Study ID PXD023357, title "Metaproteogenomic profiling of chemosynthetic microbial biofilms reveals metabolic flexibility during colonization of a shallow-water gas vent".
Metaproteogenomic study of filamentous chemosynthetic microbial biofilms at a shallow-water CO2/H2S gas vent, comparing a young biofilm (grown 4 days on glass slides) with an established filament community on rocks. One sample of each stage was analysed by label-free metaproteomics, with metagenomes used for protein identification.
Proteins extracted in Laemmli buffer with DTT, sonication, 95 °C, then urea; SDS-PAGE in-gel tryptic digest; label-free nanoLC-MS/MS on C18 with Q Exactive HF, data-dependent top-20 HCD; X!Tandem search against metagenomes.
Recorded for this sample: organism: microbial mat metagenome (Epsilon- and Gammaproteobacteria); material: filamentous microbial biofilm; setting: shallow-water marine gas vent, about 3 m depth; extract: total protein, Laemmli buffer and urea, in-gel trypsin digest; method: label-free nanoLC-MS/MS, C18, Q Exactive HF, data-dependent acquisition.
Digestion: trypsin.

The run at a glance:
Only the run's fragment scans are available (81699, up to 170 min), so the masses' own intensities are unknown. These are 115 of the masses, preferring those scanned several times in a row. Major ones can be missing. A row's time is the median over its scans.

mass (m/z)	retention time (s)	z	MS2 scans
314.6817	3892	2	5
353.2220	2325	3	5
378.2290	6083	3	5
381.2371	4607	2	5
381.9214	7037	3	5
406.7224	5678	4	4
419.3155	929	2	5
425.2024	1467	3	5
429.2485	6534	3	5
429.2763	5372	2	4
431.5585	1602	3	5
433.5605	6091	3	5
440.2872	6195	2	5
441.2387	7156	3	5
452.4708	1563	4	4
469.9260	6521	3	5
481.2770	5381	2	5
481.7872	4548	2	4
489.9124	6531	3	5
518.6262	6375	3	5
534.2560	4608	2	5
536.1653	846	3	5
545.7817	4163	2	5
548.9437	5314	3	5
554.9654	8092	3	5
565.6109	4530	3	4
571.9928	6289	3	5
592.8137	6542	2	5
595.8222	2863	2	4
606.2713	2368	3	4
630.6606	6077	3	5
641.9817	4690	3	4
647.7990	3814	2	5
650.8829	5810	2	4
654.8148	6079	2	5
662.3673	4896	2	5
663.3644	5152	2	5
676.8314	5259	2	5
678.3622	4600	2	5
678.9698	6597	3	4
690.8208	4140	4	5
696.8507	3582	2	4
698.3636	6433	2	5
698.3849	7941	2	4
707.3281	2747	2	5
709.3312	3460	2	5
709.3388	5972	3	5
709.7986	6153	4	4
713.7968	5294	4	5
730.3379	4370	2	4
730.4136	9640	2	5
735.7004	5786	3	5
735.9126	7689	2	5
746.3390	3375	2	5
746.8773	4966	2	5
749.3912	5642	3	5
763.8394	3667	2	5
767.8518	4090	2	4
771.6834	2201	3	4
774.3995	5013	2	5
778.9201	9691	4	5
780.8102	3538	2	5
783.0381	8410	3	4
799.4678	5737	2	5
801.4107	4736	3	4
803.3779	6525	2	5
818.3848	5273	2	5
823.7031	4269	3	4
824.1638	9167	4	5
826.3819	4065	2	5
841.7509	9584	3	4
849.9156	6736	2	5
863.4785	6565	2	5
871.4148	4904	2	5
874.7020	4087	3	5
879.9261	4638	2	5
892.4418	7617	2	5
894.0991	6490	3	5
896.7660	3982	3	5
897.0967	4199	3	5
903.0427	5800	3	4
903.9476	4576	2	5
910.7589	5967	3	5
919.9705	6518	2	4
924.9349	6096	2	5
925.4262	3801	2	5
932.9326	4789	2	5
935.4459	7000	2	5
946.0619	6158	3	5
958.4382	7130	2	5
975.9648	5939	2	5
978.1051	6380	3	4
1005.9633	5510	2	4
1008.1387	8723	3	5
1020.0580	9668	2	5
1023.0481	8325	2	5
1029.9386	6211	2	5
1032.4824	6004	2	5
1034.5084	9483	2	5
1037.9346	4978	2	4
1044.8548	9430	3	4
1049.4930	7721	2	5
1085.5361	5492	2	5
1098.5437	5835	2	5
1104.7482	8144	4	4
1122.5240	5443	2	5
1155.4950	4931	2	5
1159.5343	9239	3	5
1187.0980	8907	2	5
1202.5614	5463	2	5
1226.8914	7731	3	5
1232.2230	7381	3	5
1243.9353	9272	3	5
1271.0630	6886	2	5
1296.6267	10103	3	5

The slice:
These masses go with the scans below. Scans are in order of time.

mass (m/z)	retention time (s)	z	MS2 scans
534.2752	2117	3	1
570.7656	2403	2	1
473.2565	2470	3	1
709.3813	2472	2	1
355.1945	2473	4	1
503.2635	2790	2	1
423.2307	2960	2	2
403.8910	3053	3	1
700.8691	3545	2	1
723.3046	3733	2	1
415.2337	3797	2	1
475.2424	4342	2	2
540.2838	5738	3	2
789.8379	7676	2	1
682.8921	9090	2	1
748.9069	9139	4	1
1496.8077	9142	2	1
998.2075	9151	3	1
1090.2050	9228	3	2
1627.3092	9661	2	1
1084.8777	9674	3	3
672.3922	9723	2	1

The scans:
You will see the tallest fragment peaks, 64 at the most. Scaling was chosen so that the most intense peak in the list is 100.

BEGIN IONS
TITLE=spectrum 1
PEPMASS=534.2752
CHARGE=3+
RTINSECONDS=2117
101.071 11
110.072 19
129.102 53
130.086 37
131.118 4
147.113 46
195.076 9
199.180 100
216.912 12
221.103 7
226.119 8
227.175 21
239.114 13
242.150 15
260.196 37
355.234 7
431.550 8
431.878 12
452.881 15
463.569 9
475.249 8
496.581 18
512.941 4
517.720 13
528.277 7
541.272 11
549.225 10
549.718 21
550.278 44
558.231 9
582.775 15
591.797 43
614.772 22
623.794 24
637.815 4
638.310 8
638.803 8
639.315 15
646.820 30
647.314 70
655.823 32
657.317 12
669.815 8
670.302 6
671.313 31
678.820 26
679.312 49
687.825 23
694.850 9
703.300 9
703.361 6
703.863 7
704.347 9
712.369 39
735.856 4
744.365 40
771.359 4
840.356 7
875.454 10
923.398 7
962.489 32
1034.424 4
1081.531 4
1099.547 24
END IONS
Candidate sequences:
- ILQM(+15.99)HSNSREEIK | 99%
Fragment annotation: 147.113 (y1), 260.196 (y2), 875.454 (y7), 962.489 (y8), 1099.547 (y9), 550.278 (y9++), 623.794 (y10++), 687.825 (y11++), 744.365 (y12++), 496.581 (y12+++), 227.175 (b2), 355.234 (b3), 671.313 (b11++), 129.102 (y1-H2O), 130.086 (y1-NH3), 1081.531 (y9-H2O), 541.272 (y9-H2O++), 591.797 (y10-CH4SO++), 655.823 (y11-CH4SO++), 678.820 (y11-H2O++), 679.312 (y11-NH3++), 712.369 (y12-CH4SO++), 735.856 (y12-NH3++), 199.180 (a2), 512.941 (prec-CH4SO+++), 242.150 (internal-LQ), 528.277 (internal-REEI), 101.071 (imm Q), 110.072 (imm H)

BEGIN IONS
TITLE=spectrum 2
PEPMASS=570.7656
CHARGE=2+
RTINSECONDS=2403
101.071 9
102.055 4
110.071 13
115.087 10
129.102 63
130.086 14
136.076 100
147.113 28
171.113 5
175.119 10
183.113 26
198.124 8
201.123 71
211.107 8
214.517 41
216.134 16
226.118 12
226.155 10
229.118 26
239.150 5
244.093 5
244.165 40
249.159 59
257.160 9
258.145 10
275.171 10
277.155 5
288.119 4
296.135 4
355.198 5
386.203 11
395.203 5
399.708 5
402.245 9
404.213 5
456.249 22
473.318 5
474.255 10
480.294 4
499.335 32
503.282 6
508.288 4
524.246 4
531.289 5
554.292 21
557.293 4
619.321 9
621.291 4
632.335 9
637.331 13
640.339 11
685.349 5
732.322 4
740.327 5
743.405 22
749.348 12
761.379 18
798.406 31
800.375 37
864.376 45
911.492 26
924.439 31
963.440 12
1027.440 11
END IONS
Candidate sequences:
- LYDQM(+15.99)TEPK | 99%
Fragment annotation: 147.113 (y1), 244.165 (y2), 474.255 (y4), 621.291 (y5), 749.348 (y6), 864.376 (y7), 1027.440 (y8), 277.155 (b2), 129.102 (y1-H2O), 130.086 (y1-NH3), 226.155 (y2-H2O), 355.198 (y3-H2O), 456.249 (y4-H2O), 229.118 (y4-NH3++), 557.293 (y5-CH4SO), 685.349 (y6-CH4SO), 732.322 (y6-NH3), 800.375 (y7-CH4SO), 963.440 (y8-CH4SO), 249.159 (a2), 101.071 (imm Q), 102.055 (imm E), 136.076 (imm Y)

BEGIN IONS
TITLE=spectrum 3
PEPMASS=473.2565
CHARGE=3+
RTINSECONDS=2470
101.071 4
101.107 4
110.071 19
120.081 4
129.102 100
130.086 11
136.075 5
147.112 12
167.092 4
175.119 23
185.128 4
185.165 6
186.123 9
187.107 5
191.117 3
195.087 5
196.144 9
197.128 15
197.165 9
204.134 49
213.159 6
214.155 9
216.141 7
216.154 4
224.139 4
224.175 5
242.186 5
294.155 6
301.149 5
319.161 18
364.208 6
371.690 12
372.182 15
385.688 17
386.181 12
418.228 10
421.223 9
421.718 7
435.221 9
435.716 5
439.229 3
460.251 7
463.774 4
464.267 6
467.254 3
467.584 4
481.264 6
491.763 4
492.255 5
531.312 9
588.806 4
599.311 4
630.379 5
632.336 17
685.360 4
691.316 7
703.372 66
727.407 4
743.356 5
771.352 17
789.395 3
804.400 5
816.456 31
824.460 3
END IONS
Candidate sequences:
- QLTNHGHVLVDGK | 99%
Fragment annotation: 147.112 (y1), 204.134 (y2), 319.161 (y3), 418.228 (y4), 531.312 (y5), 630.379 (y6), 824.460 (y8), 481.264 (y9++), 588.806 (y11++), 129.102 (y1-H2O), 130.086 (y1-NH3), 186.123 (y2-H2O), 187.107 (y2-NH3), 301.149 (y3-H2O), 224.139 (b2-H2O), 439.229 (b4-H2O), 771.352 (b7-NH3), 385.688 (b7-H2O++), 386.181 (b7-NH3++), 435.221 (b8-H2O++), 435.716 (b8-NH3++), 491.763 (b9-H2O++), 492.255 (b9-NH3++), 101.071 (a1), 214.155 (a2), 467.254 (prec-H2O+++), 467.584 (prec-NH3+++), 294.155 (internal-GHV), 101.107 (imm K), 110.071 (imm H)

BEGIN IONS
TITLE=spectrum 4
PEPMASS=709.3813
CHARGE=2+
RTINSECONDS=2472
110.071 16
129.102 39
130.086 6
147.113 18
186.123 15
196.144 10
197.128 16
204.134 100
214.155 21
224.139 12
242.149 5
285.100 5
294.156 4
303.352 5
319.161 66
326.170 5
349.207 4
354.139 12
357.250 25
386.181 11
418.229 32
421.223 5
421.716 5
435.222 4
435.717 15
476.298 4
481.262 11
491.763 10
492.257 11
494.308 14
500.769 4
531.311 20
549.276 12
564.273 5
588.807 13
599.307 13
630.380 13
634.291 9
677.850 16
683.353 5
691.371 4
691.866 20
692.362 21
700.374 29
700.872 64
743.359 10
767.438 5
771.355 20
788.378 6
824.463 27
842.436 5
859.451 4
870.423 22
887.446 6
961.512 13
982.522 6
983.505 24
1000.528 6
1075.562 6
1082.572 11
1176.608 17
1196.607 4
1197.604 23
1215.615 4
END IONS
Same neutral mass as scan 3, at another charge and at about the same time. The peaks in common include that scan's y2, y3, y4, y5, y6, y8, y9++ and y11++.
Candidate sequences:
- QLTNHGHVLVDGK | 99%
Fragment annotation: 147.113 (y1), 204.134 (y2), 319.161 (y3), 418.229 (y4), 531.311 (y5), 630.380 (y6), 767.438 (y7), 824.463 (y8), 961.512 (y9), 481.262 (y9++), 1075.562 (y10), 1176.608 (y11), 588.807 (y11++), 242.149 (b2), 788.378 (b7), 887.446 (b8), 1000.528 (b9), 500.769 (b9++), 129.102 (y1-H2O), 130.086 (y1-NH3), 186.123 (y2-H2O), 224.139 (b2-H2O), 634.291 (b6-NH3), 771.355 (b7-NH3), 386.181 (b7-NH3++), 870.423 (b8-NH3), 435.222 (b8-H2O++), 435.717 (b8-NH3++), 982.522 (b9-H2O), 983.505 (b9-NH3), 491.763 (b9-H2O++), 492.257 (b9-NH3++), 1082.572 (b10-NH3), 1196.607 (b11-H2O), 1197.604 (b11-NH3), 599.307 (b11-NH3++), 214.155 (a2), 859.451 (a8), 700.374 (prec-H2O++), 700.872 (prec-NH3++), 294.156 (internal-GHV), 110.071 (imm H)

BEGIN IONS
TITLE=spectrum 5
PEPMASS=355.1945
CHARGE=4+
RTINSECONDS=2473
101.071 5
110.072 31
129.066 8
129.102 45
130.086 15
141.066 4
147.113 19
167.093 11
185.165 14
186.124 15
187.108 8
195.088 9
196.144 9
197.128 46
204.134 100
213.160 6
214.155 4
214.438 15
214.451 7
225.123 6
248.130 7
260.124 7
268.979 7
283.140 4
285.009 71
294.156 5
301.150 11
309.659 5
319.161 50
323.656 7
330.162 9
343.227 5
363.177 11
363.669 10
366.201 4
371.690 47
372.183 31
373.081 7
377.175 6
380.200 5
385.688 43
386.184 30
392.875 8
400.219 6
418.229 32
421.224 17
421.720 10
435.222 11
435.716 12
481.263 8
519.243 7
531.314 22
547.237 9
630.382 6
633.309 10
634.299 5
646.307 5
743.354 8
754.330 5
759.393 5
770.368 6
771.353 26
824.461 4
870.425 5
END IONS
The same neutral mass as scan 4, in a different charge state and at about the same time. Recurring here: scan 4's y1, y2, y3, y4, y5, y6, y8 and y9++.
Candidate sequences:
- QLTNHGHVLVDGK | 99%
Fragment annotation: 147.113 (y1), 204.134 (y2), 319.161 (y3), 418.229 (y4), 531.314 (y5), 630.382 (y6), 824.461 (y8), 481.263 (y9++), 392.875 (y11+++), 129.102 (y1-H2O), 130.086 (y1-NH3), 186.124 (y2-H2O), 187.108 (y2-NH3), 301.150 (y3-H2O), 400.219 (y4-H2O), 225.123 (b2-NH3), 633.309 (b6-H2O), 634.299 (b6-NH3), 770.368 (b7-H2O), 771.353 (b7-NH3), 385.688 (b7-H2O++), 386.184 (b7-NH3++), 870.425 (b8-NH3), 435.222 (b8-H2O++), 435.716 (b8-NH3++), 101.071 (a1), 214.155 (a2), 167.093 (internal-HG-CO), 185.165 (internal-VL-CO), 195.088 (internal-HG), 213.160 (internal-VL), 294.156 (internal-GHV), 110.072 (imm H)

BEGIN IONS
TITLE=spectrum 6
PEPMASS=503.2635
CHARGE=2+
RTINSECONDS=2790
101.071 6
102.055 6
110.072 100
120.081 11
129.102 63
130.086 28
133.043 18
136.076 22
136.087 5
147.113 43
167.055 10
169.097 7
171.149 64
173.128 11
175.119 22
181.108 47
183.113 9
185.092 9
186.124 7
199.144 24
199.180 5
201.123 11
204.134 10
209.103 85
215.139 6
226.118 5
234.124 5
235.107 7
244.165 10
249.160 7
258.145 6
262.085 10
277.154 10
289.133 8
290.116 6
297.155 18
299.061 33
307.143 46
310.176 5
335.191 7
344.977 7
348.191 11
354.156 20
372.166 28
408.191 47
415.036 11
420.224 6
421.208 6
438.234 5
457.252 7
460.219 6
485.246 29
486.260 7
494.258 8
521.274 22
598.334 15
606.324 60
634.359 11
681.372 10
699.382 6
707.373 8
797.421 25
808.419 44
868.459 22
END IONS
Candidate sequences:
- HAYIITC(+57.02)K | 99%
Fragment annotation: 147.113 (y1), 307.143 (y2), 408.191 (y3), 521.274 (y4), 634.359 (y5), 797.421 (y6), 868.459 (y7), 209.103 (b2), 372.166 (b3), 485.246 (b4), 598.334 (b5), 699.382 (b6), 129.102 (y1-H2O), 130.086 (y1-NH3), 289.133 (y2-H2O), 290.116 (y2-NH3), 354.156 (b3-H2O), 234.124 (b4-H2O++), 681.372 (b6-H2O), 421.208 (b7-H2O++), 181.108 (a2), 457.252 (a4), 494.258 (prec-H2O++), 215.139 (internal-IT), 235.107 (internal-AY), 249.160 (internal-YI-CO), 262.085 (internal-TC(+57.02)), 277.154 (internal-YI), 348.191 (internal-AYI), 110.072 (imm H), 133.043 (imm C(cam)), 136.076 (imm Y)

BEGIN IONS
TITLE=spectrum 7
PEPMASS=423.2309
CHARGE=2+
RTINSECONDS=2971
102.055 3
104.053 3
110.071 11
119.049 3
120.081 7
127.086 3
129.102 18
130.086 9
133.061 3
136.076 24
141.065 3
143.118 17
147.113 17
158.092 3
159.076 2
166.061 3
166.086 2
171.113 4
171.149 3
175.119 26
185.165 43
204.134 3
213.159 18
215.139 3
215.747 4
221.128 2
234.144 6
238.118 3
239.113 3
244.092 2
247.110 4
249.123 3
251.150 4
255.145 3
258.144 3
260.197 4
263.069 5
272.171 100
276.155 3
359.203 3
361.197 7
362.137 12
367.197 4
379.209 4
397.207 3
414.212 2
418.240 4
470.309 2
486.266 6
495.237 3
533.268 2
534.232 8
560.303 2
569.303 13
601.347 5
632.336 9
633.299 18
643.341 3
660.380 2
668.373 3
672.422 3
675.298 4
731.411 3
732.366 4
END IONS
Candidate sequences:
- LVVM(+15.99)DPR | 80%
- IVVM(+15.99)DPR | 15%
Fragment annotation for the leading candidate: 175.119 (y1), 272.171 (y2), 534.232 (y4), 633.299 (y5), 732.366 (y6), 213.159 (b2), 158.092 (y1-NH3), 255.145 (y2-NH3), 569.303 (y5-CH4SO), 668.373 (y6-CH4SO), 185.165 (a2), 247.110 (internal-VM(+15.99)), 263.069 (internal-M(+15.99)D), 362.137 (internal-VM(+15.99)D), 104.053 (imm M)

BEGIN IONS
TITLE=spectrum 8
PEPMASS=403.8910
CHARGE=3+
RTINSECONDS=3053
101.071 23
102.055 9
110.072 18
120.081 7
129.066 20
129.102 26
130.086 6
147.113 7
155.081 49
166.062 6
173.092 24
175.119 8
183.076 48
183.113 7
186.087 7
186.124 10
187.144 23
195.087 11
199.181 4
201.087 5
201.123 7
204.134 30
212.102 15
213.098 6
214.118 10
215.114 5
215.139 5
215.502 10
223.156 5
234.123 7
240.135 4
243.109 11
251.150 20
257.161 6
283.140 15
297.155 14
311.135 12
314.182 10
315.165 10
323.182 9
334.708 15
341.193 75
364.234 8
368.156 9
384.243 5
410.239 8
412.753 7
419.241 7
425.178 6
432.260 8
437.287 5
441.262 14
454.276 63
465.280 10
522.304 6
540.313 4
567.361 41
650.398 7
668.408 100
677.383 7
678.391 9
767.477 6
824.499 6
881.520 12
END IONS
Candidate sequences:
- EAGAGGVTILHGK | 50%
- EAGAGGVTIIHGK | 50%
Fragment annotation for the leading candidate: 147.113 (y1), 204.134 (y2), 341.193 (y3), 454.276 (y4), 567.361 (y5), 668.408 (y6), 334.708 (y6++), 767.477 (y7), 384.243 (y7++), 824.499 (y8), 412.753 (y8++), 881.520 (y9), 441.262 (y9++), 201.087 (b2), 129.102 (y1-H2O), 130.086 (y1-NH3), 186.124 (y2-H2O), 323.182 (y3-H2O), 650.398 (y6-H2O), 432.260 (y9-H2O++), 183.076 (b2-H2O), 311.135 (b4-H2O), 368.156 (b5-H2O), 425.178 (b6-H2O), 102.055 (a1), 173.092 (a2), 101.071 (internal-AG-CO), 129.066 (internal-AG), 183.113 (internal-VT-H2O), 186.087 (internal-GAG), 187.144 (internal-TI-CO), 195.087 (internal-HG), 201.123 (internal-VT), 214.118 (internal-GGV), 215.139 (internal-TI), 223.156 (internal-LH-CO), 243.109 (internal-GAGG), 251.150 (internal-LH), 315.165 (internal-GGVT), 364.234 (internal-ILH), 465.280 (internal-TILH), 110.072 (imm H)

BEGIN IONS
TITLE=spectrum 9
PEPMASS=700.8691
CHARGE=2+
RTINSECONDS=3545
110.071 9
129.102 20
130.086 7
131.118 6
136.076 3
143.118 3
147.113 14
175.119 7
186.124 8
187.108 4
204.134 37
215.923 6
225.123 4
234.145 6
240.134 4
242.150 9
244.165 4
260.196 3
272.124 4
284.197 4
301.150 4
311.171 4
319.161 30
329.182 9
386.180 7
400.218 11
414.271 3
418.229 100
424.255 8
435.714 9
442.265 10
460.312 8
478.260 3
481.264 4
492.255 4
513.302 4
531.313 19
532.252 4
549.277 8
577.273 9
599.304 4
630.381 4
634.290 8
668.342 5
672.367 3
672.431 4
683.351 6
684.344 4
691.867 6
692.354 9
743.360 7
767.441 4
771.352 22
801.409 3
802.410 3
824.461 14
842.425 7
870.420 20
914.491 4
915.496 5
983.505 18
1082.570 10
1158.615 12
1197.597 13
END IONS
Compared with scan 3, this peptide measures about 17.02 Da lighter. Shared peaks include that scan's y1, y2, y3, y4, y5, y6, y8 and y9++.
Candidate sequences:
- (-17.03)-QLTNHGHVLVDGK | 99%
Fragment annotation: 147.113 (y1), 204.134 (y2), 319.161 (y3), 418.229 (y4), 531.313 (y5), 630.381 (y6), 767.441 (y7), 824.461 (y8), 481.264 (y9++), 225.123 (b2), 577.273 (b5), 634.290 (b6), 771.352 (b7), 386.180 (b7++), 870.420 (b8), 435.714 (b8++), 983.505 (b9), 492.255 (b9++), 1082.570 (b10), 1197.597 (b11), 599.304 (b11++), 129.102 (y1-H2O), 130.086 (y1-NH3), 186.124 (y2-H2O), 187.108 (y2-NH3), 301.150 (y3-H2O), 400.218 (y4-H2O), 513.302 (y5-H2O), 549.277 (a5), 743.360 (a7), 842.425 (a8), 691.867 (prec-H2O++), 692.354 (prec-NH3++), 272.124 (internal-VDG), 311.171 (internal-LTN-H2O), 329.182 (internal-LTN), 110.071 (imm H)

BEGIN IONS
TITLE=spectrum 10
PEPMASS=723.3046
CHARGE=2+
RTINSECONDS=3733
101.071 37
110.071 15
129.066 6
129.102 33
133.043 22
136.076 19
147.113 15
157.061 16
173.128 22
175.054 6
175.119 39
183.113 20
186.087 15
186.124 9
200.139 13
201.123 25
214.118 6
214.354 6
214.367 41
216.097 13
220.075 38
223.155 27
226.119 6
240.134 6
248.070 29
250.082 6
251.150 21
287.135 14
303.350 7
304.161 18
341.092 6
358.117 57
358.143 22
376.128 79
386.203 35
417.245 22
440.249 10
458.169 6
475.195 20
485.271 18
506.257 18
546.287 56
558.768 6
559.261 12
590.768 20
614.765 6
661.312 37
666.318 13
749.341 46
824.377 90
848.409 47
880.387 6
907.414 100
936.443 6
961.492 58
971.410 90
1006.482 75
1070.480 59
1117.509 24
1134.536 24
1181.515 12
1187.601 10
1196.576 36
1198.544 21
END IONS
Candidate sequences:
- C(+57.02)SQVM(+15.99)YDELER | 99%
Fragment annotation: 175.119 (y1), 304.161 (y2), 417.245 (y3), 546.287 (y4), 661.312 (y5), 824.377 (y6), 971.410 (y7), 1070.480 (y8), 1198.544 (y9), 248.070 (b2), 376.128 (b3), 475.195 (b4), 287.135 (y2-NH3), 907.414 (y7-CH4SO), 1006.482 (y8-CH4SO), 1134.536 (y9-CH4SO), 1181.515 (y9-NH3), 590.768 (y9-H2O++), 358.117 (b3-H2O), 458.169 (b4-NH3), 133.043 (a1), 220.075 (a2), 216.097 (internal-SQ), 101.071 (imm Q), 136.076 (imm Y)

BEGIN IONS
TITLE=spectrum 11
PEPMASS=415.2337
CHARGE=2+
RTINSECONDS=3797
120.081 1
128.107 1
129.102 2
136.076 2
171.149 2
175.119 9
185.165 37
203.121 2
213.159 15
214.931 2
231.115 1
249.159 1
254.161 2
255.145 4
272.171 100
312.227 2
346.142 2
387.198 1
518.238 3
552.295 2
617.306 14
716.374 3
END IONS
Candidate sequences:
- LVVMDPR | 80%
- IVVMDPR | 15%
Fragment annotation for the leading candidate: 175.119 (y1), 272.171 (y2), 387.198 (y3), 518.238 (y4), 617.306 (y5), 716.374 (y6), 213.159 (b2), 312.227 (b3), 254.161 (y2-H2O), 255.145 (y2-NH3), 185.165 (a2), 203.121 (internal-VM-CO), 231.115 (internal-VM), 346.142 (internal-VMD)

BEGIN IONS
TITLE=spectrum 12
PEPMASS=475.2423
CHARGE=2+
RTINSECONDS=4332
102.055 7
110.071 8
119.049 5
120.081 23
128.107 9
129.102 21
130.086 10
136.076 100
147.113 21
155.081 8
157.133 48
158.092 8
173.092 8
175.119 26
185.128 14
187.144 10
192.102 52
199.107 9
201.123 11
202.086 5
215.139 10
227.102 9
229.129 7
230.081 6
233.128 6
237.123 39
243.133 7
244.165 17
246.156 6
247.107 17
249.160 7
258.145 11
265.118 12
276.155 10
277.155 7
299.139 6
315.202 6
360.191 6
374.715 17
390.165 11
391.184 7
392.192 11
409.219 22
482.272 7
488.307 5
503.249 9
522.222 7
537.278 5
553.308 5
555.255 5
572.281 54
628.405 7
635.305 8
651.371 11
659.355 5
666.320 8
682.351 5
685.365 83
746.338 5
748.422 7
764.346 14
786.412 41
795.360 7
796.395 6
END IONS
Candidate sequences:
- YTLYYAR | 99%
Fragment annotation: 175.119 (y1), 246.156 (y2), 409.219 (y3), 572.281 (y4), 685.365 (y5), 786.412 (y6), 265.118 (b2), 158.092 (y1-NH3), 229.129 (y2-NH3), 392.192 (y3-NH3), 555.255 (y4-NH3), 247.107 (b2-H2O), 360.191 (b3-H2O), 237.123 (a2), 187.144 (internal-TL-CO), 215.139 (internal-TL), 249.160 (internal-LY-CO), 277.155 (internal-LY), 136.076 (imm Y)

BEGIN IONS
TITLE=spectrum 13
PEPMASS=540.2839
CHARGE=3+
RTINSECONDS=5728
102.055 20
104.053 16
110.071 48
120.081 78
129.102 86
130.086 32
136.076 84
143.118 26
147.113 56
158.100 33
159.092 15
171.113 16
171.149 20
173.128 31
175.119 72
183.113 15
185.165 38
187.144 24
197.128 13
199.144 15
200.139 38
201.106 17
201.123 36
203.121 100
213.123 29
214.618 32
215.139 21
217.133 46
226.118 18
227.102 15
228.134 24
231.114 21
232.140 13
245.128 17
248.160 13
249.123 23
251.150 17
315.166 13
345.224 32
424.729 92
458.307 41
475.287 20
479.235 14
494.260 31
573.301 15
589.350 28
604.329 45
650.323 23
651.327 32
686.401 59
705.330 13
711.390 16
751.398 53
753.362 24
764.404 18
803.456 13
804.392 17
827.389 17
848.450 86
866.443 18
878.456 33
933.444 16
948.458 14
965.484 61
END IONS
Candidate sequences:
- NINHPEVEPMIIGR | 99%
Fragment annotation: 175.119 (y1), 232.140 (y2), 345.224 (y3), 458.307 (y4), 589.350 (y5), 686.401 (y6), 228.134 (b2), 479.235 (b4), 705.330 (b6), 804.392 (b7), 933.444 (b8), 231.114 (b4-H2O++), 200.139 (a2), 102.055 (imm E), 104.053 (imm M), 110.071 (imm H)

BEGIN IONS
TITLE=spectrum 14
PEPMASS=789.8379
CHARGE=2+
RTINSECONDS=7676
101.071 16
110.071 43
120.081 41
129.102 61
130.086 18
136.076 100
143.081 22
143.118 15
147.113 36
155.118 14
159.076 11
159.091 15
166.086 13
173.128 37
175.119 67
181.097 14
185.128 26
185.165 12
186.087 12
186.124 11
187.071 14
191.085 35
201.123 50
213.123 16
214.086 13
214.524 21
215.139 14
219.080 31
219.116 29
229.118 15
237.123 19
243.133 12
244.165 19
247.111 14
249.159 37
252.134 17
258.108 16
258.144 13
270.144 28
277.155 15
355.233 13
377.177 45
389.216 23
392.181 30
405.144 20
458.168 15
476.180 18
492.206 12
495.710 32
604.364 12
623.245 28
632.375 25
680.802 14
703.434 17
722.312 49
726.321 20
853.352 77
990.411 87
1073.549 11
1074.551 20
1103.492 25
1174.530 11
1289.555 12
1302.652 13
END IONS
Candidate sequences:
- AM(+15.99)ADALHMVMDSDR | 99%
Fragment annotation: 175.119 (y1), 377.177 (y3), 492.206 (y4), 623.245 (y5), 722.312 (y6), 853.352 (y7), 990.411 (y8), 495.710 (y8++), 1103.492 (y9), 1174.530 (y10), 680.802 (y12++), 219.080 (b2), 405.144 (b4), 476.180 (b5), 726.321 (b7), 458.168 (b5-H2O), 191.085 (a2), 258.108 (internal-ADA), 110.071 (imm H)

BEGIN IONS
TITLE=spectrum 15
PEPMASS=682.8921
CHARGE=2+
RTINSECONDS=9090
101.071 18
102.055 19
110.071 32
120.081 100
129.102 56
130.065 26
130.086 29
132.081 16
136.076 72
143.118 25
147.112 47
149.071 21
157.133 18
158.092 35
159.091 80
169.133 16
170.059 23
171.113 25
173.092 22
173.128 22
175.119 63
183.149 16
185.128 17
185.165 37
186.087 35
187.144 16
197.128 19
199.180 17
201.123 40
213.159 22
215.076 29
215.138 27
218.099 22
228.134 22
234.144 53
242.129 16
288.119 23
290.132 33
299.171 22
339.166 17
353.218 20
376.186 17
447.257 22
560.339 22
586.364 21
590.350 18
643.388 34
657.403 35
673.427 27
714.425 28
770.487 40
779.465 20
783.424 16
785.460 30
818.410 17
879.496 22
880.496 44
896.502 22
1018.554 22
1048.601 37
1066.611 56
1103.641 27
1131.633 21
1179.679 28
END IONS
Candidate sequences:
- NALGLLIAETISK and a sodium ion in place of a proton (+21.982 Da), position not fixed by the fragments | 90%
Fragment annotation: 147.112 (y1), 234.144 (y2), 783.424 (y7), 896.502 (y8), 1066.611 (y10), 590.350 (y11++), 186.087 (b2), 299.171 (b3), 1018.554 (b10), 1131.633 (b11), 129.102 (y1-H2O), 130.086 (y1-NH3), 1048.601 (y10-H2O), 339.166 (b4-NH3), 158.092 (a2), 1103.641 (a11)

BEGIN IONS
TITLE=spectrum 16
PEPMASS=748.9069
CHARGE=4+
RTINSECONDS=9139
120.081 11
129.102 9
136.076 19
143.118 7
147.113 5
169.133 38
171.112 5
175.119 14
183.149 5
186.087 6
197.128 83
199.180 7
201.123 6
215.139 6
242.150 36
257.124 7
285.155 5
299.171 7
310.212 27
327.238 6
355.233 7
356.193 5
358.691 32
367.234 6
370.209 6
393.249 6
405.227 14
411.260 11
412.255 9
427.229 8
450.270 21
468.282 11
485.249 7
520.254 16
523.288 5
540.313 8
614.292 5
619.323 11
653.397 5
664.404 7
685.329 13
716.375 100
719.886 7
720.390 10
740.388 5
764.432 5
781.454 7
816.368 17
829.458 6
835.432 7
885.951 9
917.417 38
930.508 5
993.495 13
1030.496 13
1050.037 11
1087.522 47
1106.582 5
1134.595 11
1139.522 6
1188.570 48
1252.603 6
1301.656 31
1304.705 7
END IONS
Candidate sequences:
- GALIGINAAILSQTGGNHGIGFTIPVDMVR | 99%
Fragment annotation: 175.119 (y1), 405.227 (y3), 520.254 (y4), 619.323 (y5), 716.375 (y6), 358.691 (y6++), 829.458 (y7), 930.508 (y8), 1134.595 (y10), 1304.705 (y12), 835.432 (y16++), 885.951 (y17++), 993.495 (y19++), 1050.037 (y20++), 1106.582 (y21++), 242.150 (b3), 355.233 (b4), 412.255 (b5), 781.454 (b9), 764.432 (b9-NH3), 327.238 (a4), 257.124 (internal-NAA), 285.155 (internal-GIN), 299.171 (internal-INA), 310.212 (internal-IPV), 356.193 (internal-GINA), 370.209 (internal-INAA), 411.260 (internal-TIPV), 120.081 (imm F)

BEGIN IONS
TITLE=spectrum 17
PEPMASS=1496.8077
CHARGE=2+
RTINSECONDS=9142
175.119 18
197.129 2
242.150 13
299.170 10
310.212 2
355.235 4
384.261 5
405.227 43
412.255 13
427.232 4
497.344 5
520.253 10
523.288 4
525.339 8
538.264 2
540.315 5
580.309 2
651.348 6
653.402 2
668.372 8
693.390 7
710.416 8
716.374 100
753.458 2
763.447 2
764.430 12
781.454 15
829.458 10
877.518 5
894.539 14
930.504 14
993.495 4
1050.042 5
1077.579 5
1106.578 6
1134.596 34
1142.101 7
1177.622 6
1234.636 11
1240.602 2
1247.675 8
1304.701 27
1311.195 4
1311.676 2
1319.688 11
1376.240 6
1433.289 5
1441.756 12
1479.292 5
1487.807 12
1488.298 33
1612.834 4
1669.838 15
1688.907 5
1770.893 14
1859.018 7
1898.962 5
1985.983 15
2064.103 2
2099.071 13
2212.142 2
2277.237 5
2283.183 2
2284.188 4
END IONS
The same neutral mass as scan 16, at another charge and at about the same time. Shared peaks include that scan's y6, y7, y8, y10, y12, y19++, y20++ and y21++.
Candidate sequences:
- GALIGINAAILSQTGGNHGIGFTIPVDMVR | 99%
Fragment annotation: 175.119 (y1), 405.227 (y3), 520.253 (y4), 716.374 (y6), 829.458 (y7), 930.504 (y8), 1077.579 (y9), 1134.596 (y10), 1247.675 (y11), 1304.701 (y12), 1441.756 (y13), 1612.834 (y15), 1669.838 (y16), 1770.893 (y17), 1898.962 (y18), 1985.983 (y19), 993.495 (y19++), 2099.071 (y20), 1050.042 (y20++), 2212.142 (y21), 1106.578 (y21++), 2283.183 (y22), 1142.101 (y22++), 1177.622 (y23++), 1234.636 (y24++), 1319.688 (y26++), 1376.240 (y27++), 242.150 (b3), 355.235 (b4), 412.255 (b5), 525.339 (b6), 710.416 (b8), 781.454 (b9), 894.539 (b10), 1688.907 (b18), 1859.018 (b20), 2277.237 (b24), 693.390 (b8-NH3), 763.447 (b9-H2O), 764.430 (b9-NH3), 877.518 (b10-NH3), 384.261 (a5), 497.344 (a6), 753.458 (a9), 1487.807 (prec-H2O++), 1488.298 (prec-NH3++), 197.129 (internal-PV), 299.170 (internal-INA), 310.212 (internal-IPV), 2284.188 (y22 M+1)

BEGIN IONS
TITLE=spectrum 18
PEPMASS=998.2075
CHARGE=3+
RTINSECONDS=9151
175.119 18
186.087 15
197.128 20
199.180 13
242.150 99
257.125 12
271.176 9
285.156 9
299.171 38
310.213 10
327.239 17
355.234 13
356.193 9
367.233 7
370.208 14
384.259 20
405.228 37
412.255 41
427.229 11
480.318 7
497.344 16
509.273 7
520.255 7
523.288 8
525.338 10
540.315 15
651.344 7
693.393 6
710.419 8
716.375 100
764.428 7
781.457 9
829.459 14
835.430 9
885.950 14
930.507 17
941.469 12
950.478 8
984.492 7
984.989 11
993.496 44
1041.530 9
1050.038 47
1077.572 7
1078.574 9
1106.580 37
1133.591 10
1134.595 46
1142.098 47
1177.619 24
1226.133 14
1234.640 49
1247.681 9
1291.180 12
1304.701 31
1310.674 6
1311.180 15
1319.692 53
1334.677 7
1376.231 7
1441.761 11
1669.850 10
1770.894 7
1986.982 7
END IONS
Same neutral mass as scan 17, at another charge and at about the same time. Recurring here: that scan's y19++, y20++, y21++, y22++, y23++, y24++, y26++ and y27++.
Candidate sequences:
- GALIGINAAILSQTGGNHGIGFTIPVDMVR | 99%
Fragment annotation: 175.119 (y1), 405.228 (y3), 520.255 (y4), 716.375 (y6), 829.459 (y7), 930.507 (y8), 1077.572 (y9), 1134.595 (y10), 1247.681 (y11), 1304.701 (y12), 1441.761 (y13), 1669.850 (y16), 835.430 (y16++), 1770.894 (y17), 885.950 (y17++), 993.496 (y19++), 1050.038 (y20++), 1106.580 (y21++), 1142.098 (y22++), 1177.619 (y23++), 1234.640 (y24++), 1291.180 (y25++), 1319.692 (y26++), 1376.231 (y27++), 242.150 (b3), 355.234 (b4), 412.255 (b5), 525.338 (b6), 710.419 (b8), 781.457 (b9), 941.469 (y18-NH3++), 984.492 (y19-H2O++), 984.989 (y19-NH3++), 1041.530 (y20-NH3++), 1133.591 (y22-NH3++), 1226.133 (y24-NH3++), 1310.674 (y26-H2O++), 1311.180 (y26-NH3++), 693.393 (b8-NH3), 764.428 (b9-NH3), 327.239 (a4), 384.259 (a5), 497.344 (a6), 186.087 (internal-NA), 197.128 (internal-PV), 257.125 (internal-NAA), 285.156 (internal-GIN), 299.171 (internal-INA), 310.213 (internal-IPV), 356.193 (internal-GINA), 370.208 (internal-INAA), 1078.574 (y9 M+1)

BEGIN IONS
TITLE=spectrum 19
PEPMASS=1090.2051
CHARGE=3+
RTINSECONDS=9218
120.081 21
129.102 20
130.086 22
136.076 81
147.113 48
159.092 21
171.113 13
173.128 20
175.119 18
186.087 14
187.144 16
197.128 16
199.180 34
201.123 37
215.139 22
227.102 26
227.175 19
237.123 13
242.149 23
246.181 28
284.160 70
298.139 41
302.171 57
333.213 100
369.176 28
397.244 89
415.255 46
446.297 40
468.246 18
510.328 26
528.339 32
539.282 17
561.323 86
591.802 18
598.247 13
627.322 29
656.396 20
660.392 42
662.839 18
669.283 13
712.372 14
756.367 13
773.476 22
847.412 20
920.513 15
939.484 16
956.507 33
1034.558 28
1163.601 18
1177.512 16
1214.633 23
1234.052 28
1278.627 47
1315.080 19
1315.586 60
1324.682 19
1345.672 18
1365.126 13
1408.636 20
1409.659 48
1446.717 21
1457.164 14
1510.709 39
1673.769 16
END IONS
Candidate sequences:
- SLTILQDANPEAAVATFTMDEN(+0.98)TVIDLM(+15.99)VK at M+1 | 70%
- SLTILQDANPEAAVATFTM(+15.99)DENTVIDLMVK at M+2 | 15%
Fragment annotation for the leading candidate: 147.113 (y1), 246.181 (y2), 201.123 (b2), 302.171 (b3), 415.255 (b4), 528.339 (b5), 656.396 (b6), 956.507 (b9), 1324.682 (b13), 129.102 (y1-H2O), 130.086 (y1-NH3), 284.160 (b3-H2O), 397.244 (b4-H2O), 510.328 (b5-H2O), 939.484 (b9-NH3), 173.128 (a2), 242.149 (internal-AAV), 298.139 (internal-PEA), 369.176 (internal-PEAA), 468.246 (internal-PEAAV), 539.282 (internal-PEAAVA), 120.081 (imm F)

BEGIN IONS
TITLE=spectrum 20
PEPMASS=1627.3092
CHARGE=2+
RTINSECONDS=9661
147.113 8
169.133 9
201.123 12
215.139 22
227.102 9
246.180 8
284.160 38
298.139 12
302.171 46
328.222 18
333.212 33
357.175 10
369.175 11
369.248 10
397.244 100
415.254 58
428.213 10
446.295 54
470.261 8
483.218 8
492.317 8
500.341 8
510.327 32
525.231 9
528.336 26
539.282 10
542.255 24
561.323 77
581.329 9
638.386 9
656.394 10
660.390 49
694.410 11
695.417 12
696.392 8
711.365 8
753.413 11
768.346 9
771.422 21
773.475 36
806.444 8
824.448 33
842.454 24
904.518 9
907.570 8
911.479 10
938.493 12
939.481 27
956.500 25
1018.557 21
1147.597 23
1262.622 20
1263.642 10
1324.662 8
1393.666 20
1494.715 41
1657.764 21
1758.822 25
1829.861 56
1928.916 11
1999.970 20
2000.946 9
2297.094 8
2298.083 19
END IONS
Candidate sequences:
- SLTILQDANPEAAVATFTMDEN(+0.98)TVIDLMVK at M+2 | 85%
Fragment annotation: 147.113 (y1), 246.180 (y2), 201.123 (b2), 302.171 (b3), 415.254 (b4), 528.336 (b5), 656.394 (b6), 771.422 (b7), 842.454 (b8), 956.500 (b9), 1324.662 (b13), 284.160 (b3-H2O), 397.244 (b4-H2O), 510.327 (b5-H2O), 638.386 (b6-H2O), 753.413 (b7-H2O), 824.448 (b8-H2O), 938.493 (b9-H2O), 939.481 (b9-NH3), 500.341 (a5), 298.139 (internal-PEA), 328.222 (internal-LTI), 357.175 (internal-LQD), 369.175 (internal-PEAA), 428.213 (internal-LQDA), 470.261 (internal-ILQD), 539.282 (internal-PEAAVA)

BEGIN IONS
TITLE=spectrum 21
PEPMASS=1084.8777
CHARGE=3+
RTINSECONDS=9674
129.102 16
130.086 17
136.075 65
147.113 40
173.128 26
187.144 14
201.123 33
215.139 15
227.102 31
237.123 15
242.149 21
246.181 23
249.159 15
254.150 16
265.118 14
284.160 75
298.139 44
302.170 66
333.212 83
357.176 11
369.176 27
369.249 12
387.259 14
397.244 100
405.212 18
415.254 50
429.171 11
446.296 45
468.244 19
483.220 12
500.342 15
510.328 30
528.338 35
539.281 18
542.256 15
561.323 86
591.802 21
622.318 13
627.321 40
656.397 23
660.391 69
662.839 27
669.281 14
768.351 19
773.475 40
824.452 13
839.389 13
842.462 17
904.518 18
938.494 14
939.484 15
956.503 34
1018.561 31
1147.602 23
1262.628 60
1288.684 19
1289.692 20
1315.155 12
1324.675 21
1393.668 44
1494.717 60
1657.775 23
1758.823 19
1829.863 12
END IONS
Candidate sequences:
- SLTILQDANPEAAVATFTMDENTVIDLMVK at M+2 | 60%
- SLTILQDANPEAAVATFTMDEN(+0.98)TVIDLMVK at M+1 | 30%
Fragment annotation for the leading candidate: 147.113 (y1), 246.181 (y2), 201.123 (b2), 302.170 (b3), 415.254 (b4), 528.338 (b5), 656.397 (b6), 842.462 (b8), 956.503 (b9), 1324.675 (b13), 129.102 (y1-H2O), 130.086 (y1-NH3), 284.160 (b3-H2O), 397.244 (b4-H2O), 510.328 (b5-H2O), 824.452 (b8-H2O), 938.494 (b9-H2O), 939.484 (b9-NH3), 173.128 (a2), 387.259 (a4), 500.342 (a5), 242.149 (internal-AAV), 298.139 (internal-PEA), 357.176 (internal-LQD), 369.176 (internal-PEAA), 429.171 (internal-QDAN), 468.244 (internal-PEAAV), 539.281 (internal-PEAAVA)

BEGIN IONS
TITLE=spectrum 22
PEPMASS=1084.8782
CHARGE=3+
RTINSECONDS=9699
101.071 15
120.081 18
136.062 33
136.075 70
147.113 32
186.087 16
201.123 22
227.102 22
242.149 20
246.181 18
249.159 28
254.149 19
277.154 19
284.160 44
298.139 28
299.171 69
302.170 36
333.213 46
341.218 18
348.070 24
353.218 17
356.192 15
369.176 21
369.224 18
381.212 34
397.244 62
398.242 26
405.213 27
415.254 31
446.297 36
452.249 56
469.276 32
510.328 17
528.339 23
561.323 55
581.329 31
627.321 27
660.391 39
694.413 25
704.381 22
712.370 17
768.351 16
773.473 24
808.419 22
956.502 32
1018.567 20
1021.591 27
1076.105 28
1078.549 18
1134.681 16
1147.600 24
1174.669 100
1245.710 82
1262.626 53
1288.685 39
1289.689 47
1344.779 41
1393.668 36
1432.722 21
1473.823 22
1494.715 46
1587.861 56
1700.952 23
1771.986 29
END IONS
Candidate sequences:
- SLTILQDANPEAAVATFTMDENTVIDLMVK at M+2 | 45%
- SLTILQDANPEAAVATFTMDEN(+0.98)TVIDLMVK at M+1 | 10%
Fragment annotation for the leading candidate: 147.113 (y1), 246.181 (y2), 201.123 (b2), 302.170 (b3), 415.254 (b4), 528.339 (b5), 956.502 (b9), 284.160 (b3-H2O), 397.244 (b4-H2O), 510.328 (b5-H2O), 101.071 (imm Q), 120.081 (imm F)

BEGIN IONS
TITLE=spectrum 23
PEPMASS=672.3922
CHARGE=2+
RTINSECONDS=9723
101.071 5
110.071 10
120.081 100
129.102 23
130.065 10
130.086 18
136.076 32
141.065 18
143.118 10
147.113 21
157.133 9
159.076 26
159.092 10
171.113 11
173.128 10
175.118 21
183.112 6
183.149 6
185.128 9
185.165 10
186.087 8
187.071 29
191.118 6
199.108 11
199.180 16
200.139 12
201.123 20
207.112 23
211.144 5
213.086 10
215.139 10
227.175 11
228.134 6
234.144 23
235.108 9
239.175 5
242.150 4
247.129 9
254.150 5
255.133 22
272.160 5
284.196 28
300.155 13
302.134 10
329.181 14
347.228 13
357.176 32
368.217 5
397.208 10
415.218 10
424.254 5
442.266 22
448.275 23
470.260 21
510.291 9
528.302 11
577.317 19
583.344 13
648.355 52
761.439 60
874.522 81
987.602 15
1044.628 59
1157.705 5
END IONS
Candidate sequences:
- N(+0.98)ALGLLIAETISK | 98%
Fragment annotation: 147.113 (y1), 234.144 (y2), 347.228 (y3), 448.275 (y4), 577.317 (y5), 648.355 (y6), 761.439 (y7), 874.522 (y8), 987.602 (y9), 1044.628 (y10), 1157.705 (y11), 187.071 (b2), 300.155 (b3), 357.176 (b4), 470.260 (b5), 583.344 (b6), 129.102 (y1-H2O), 130.086 (y1-NH3), 159.076 (a2), 272.160 (a3), 329.181 (a4), 442.266 (a5), 143.118 (internal-LG-CO), 157.133 (internal-AL-CO), 171.113 (internal-LG), 173.128 (internal-IS-CO), 183.112 (internal-IS-H2O), 185.128 (internal-AL), 199.180 (internal-LL-CO), 201.123 (internal-IS), 215.139 (internal-TI), 227.175 (internal-LL), 242.150 (internal-ALG), 284.196 (internal-LGL), 302.134 (internal-AET), 415.218 (internal-IAET)

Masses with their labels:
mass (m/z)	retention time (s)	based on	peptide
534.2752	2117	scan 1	ILQM(+15.99)HSNSREEIK
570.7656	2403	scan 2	LYDQM(+15.99)TEPK
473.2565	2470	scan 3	QLTNHGHVLVDGK
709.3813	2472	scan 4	QLTNHGHVLVDGK
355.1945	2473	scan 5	QLTNHGHVLVDGK
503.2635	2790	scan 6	HAYIITC(+57.02)K
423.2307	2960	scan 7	LVVM(+15.99)DPR (I or L uncertain)
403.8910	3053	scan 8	EAGAGGVTILHGK (I or L uncertain)
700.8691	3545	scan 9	(-17.03)-QLTNHGHVLVDGK
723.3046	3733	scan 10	C(+57.02)SQVM(+15.99)YDELER
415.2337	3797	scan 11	LVVMDPR (I or L uncertain)
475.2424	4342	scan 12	YTLYYAR
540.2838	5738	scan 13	NINHPEVEPMIIGR
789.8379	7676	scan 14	AM(+15.99)ADALHMVMDSDR
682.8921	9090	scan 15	NALGLLIAETISK, carrying a sodium ion in place of a proton (+21.982 Da) at an undetermined site
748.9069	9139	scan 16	GALIGINAAILSQTGGNHGIGFTIPVDMVR
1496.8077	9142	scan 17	GALIGINAAILSQTGGNHGIGFTIPVDMVR
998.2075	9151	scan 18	GALIGINAAILSQTGGNHGIGFTIPVDMVR
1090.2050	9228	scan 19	SLTILQDANPEAAVATFTMDEN(+0.98)TVIDLM(+15.99)VK at M+1 (modification uncertain)
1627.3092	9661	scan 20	SLTILQDANPEAAVATFTMDEN(+0.98)TVIDLMVK at M+2
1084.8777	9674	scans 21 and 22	SLTILQDANPEAAVATFTMDENTVIDLMVK at M+2 (uncertain)
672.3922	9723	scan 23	N(+0.98)ALGLLIAETISK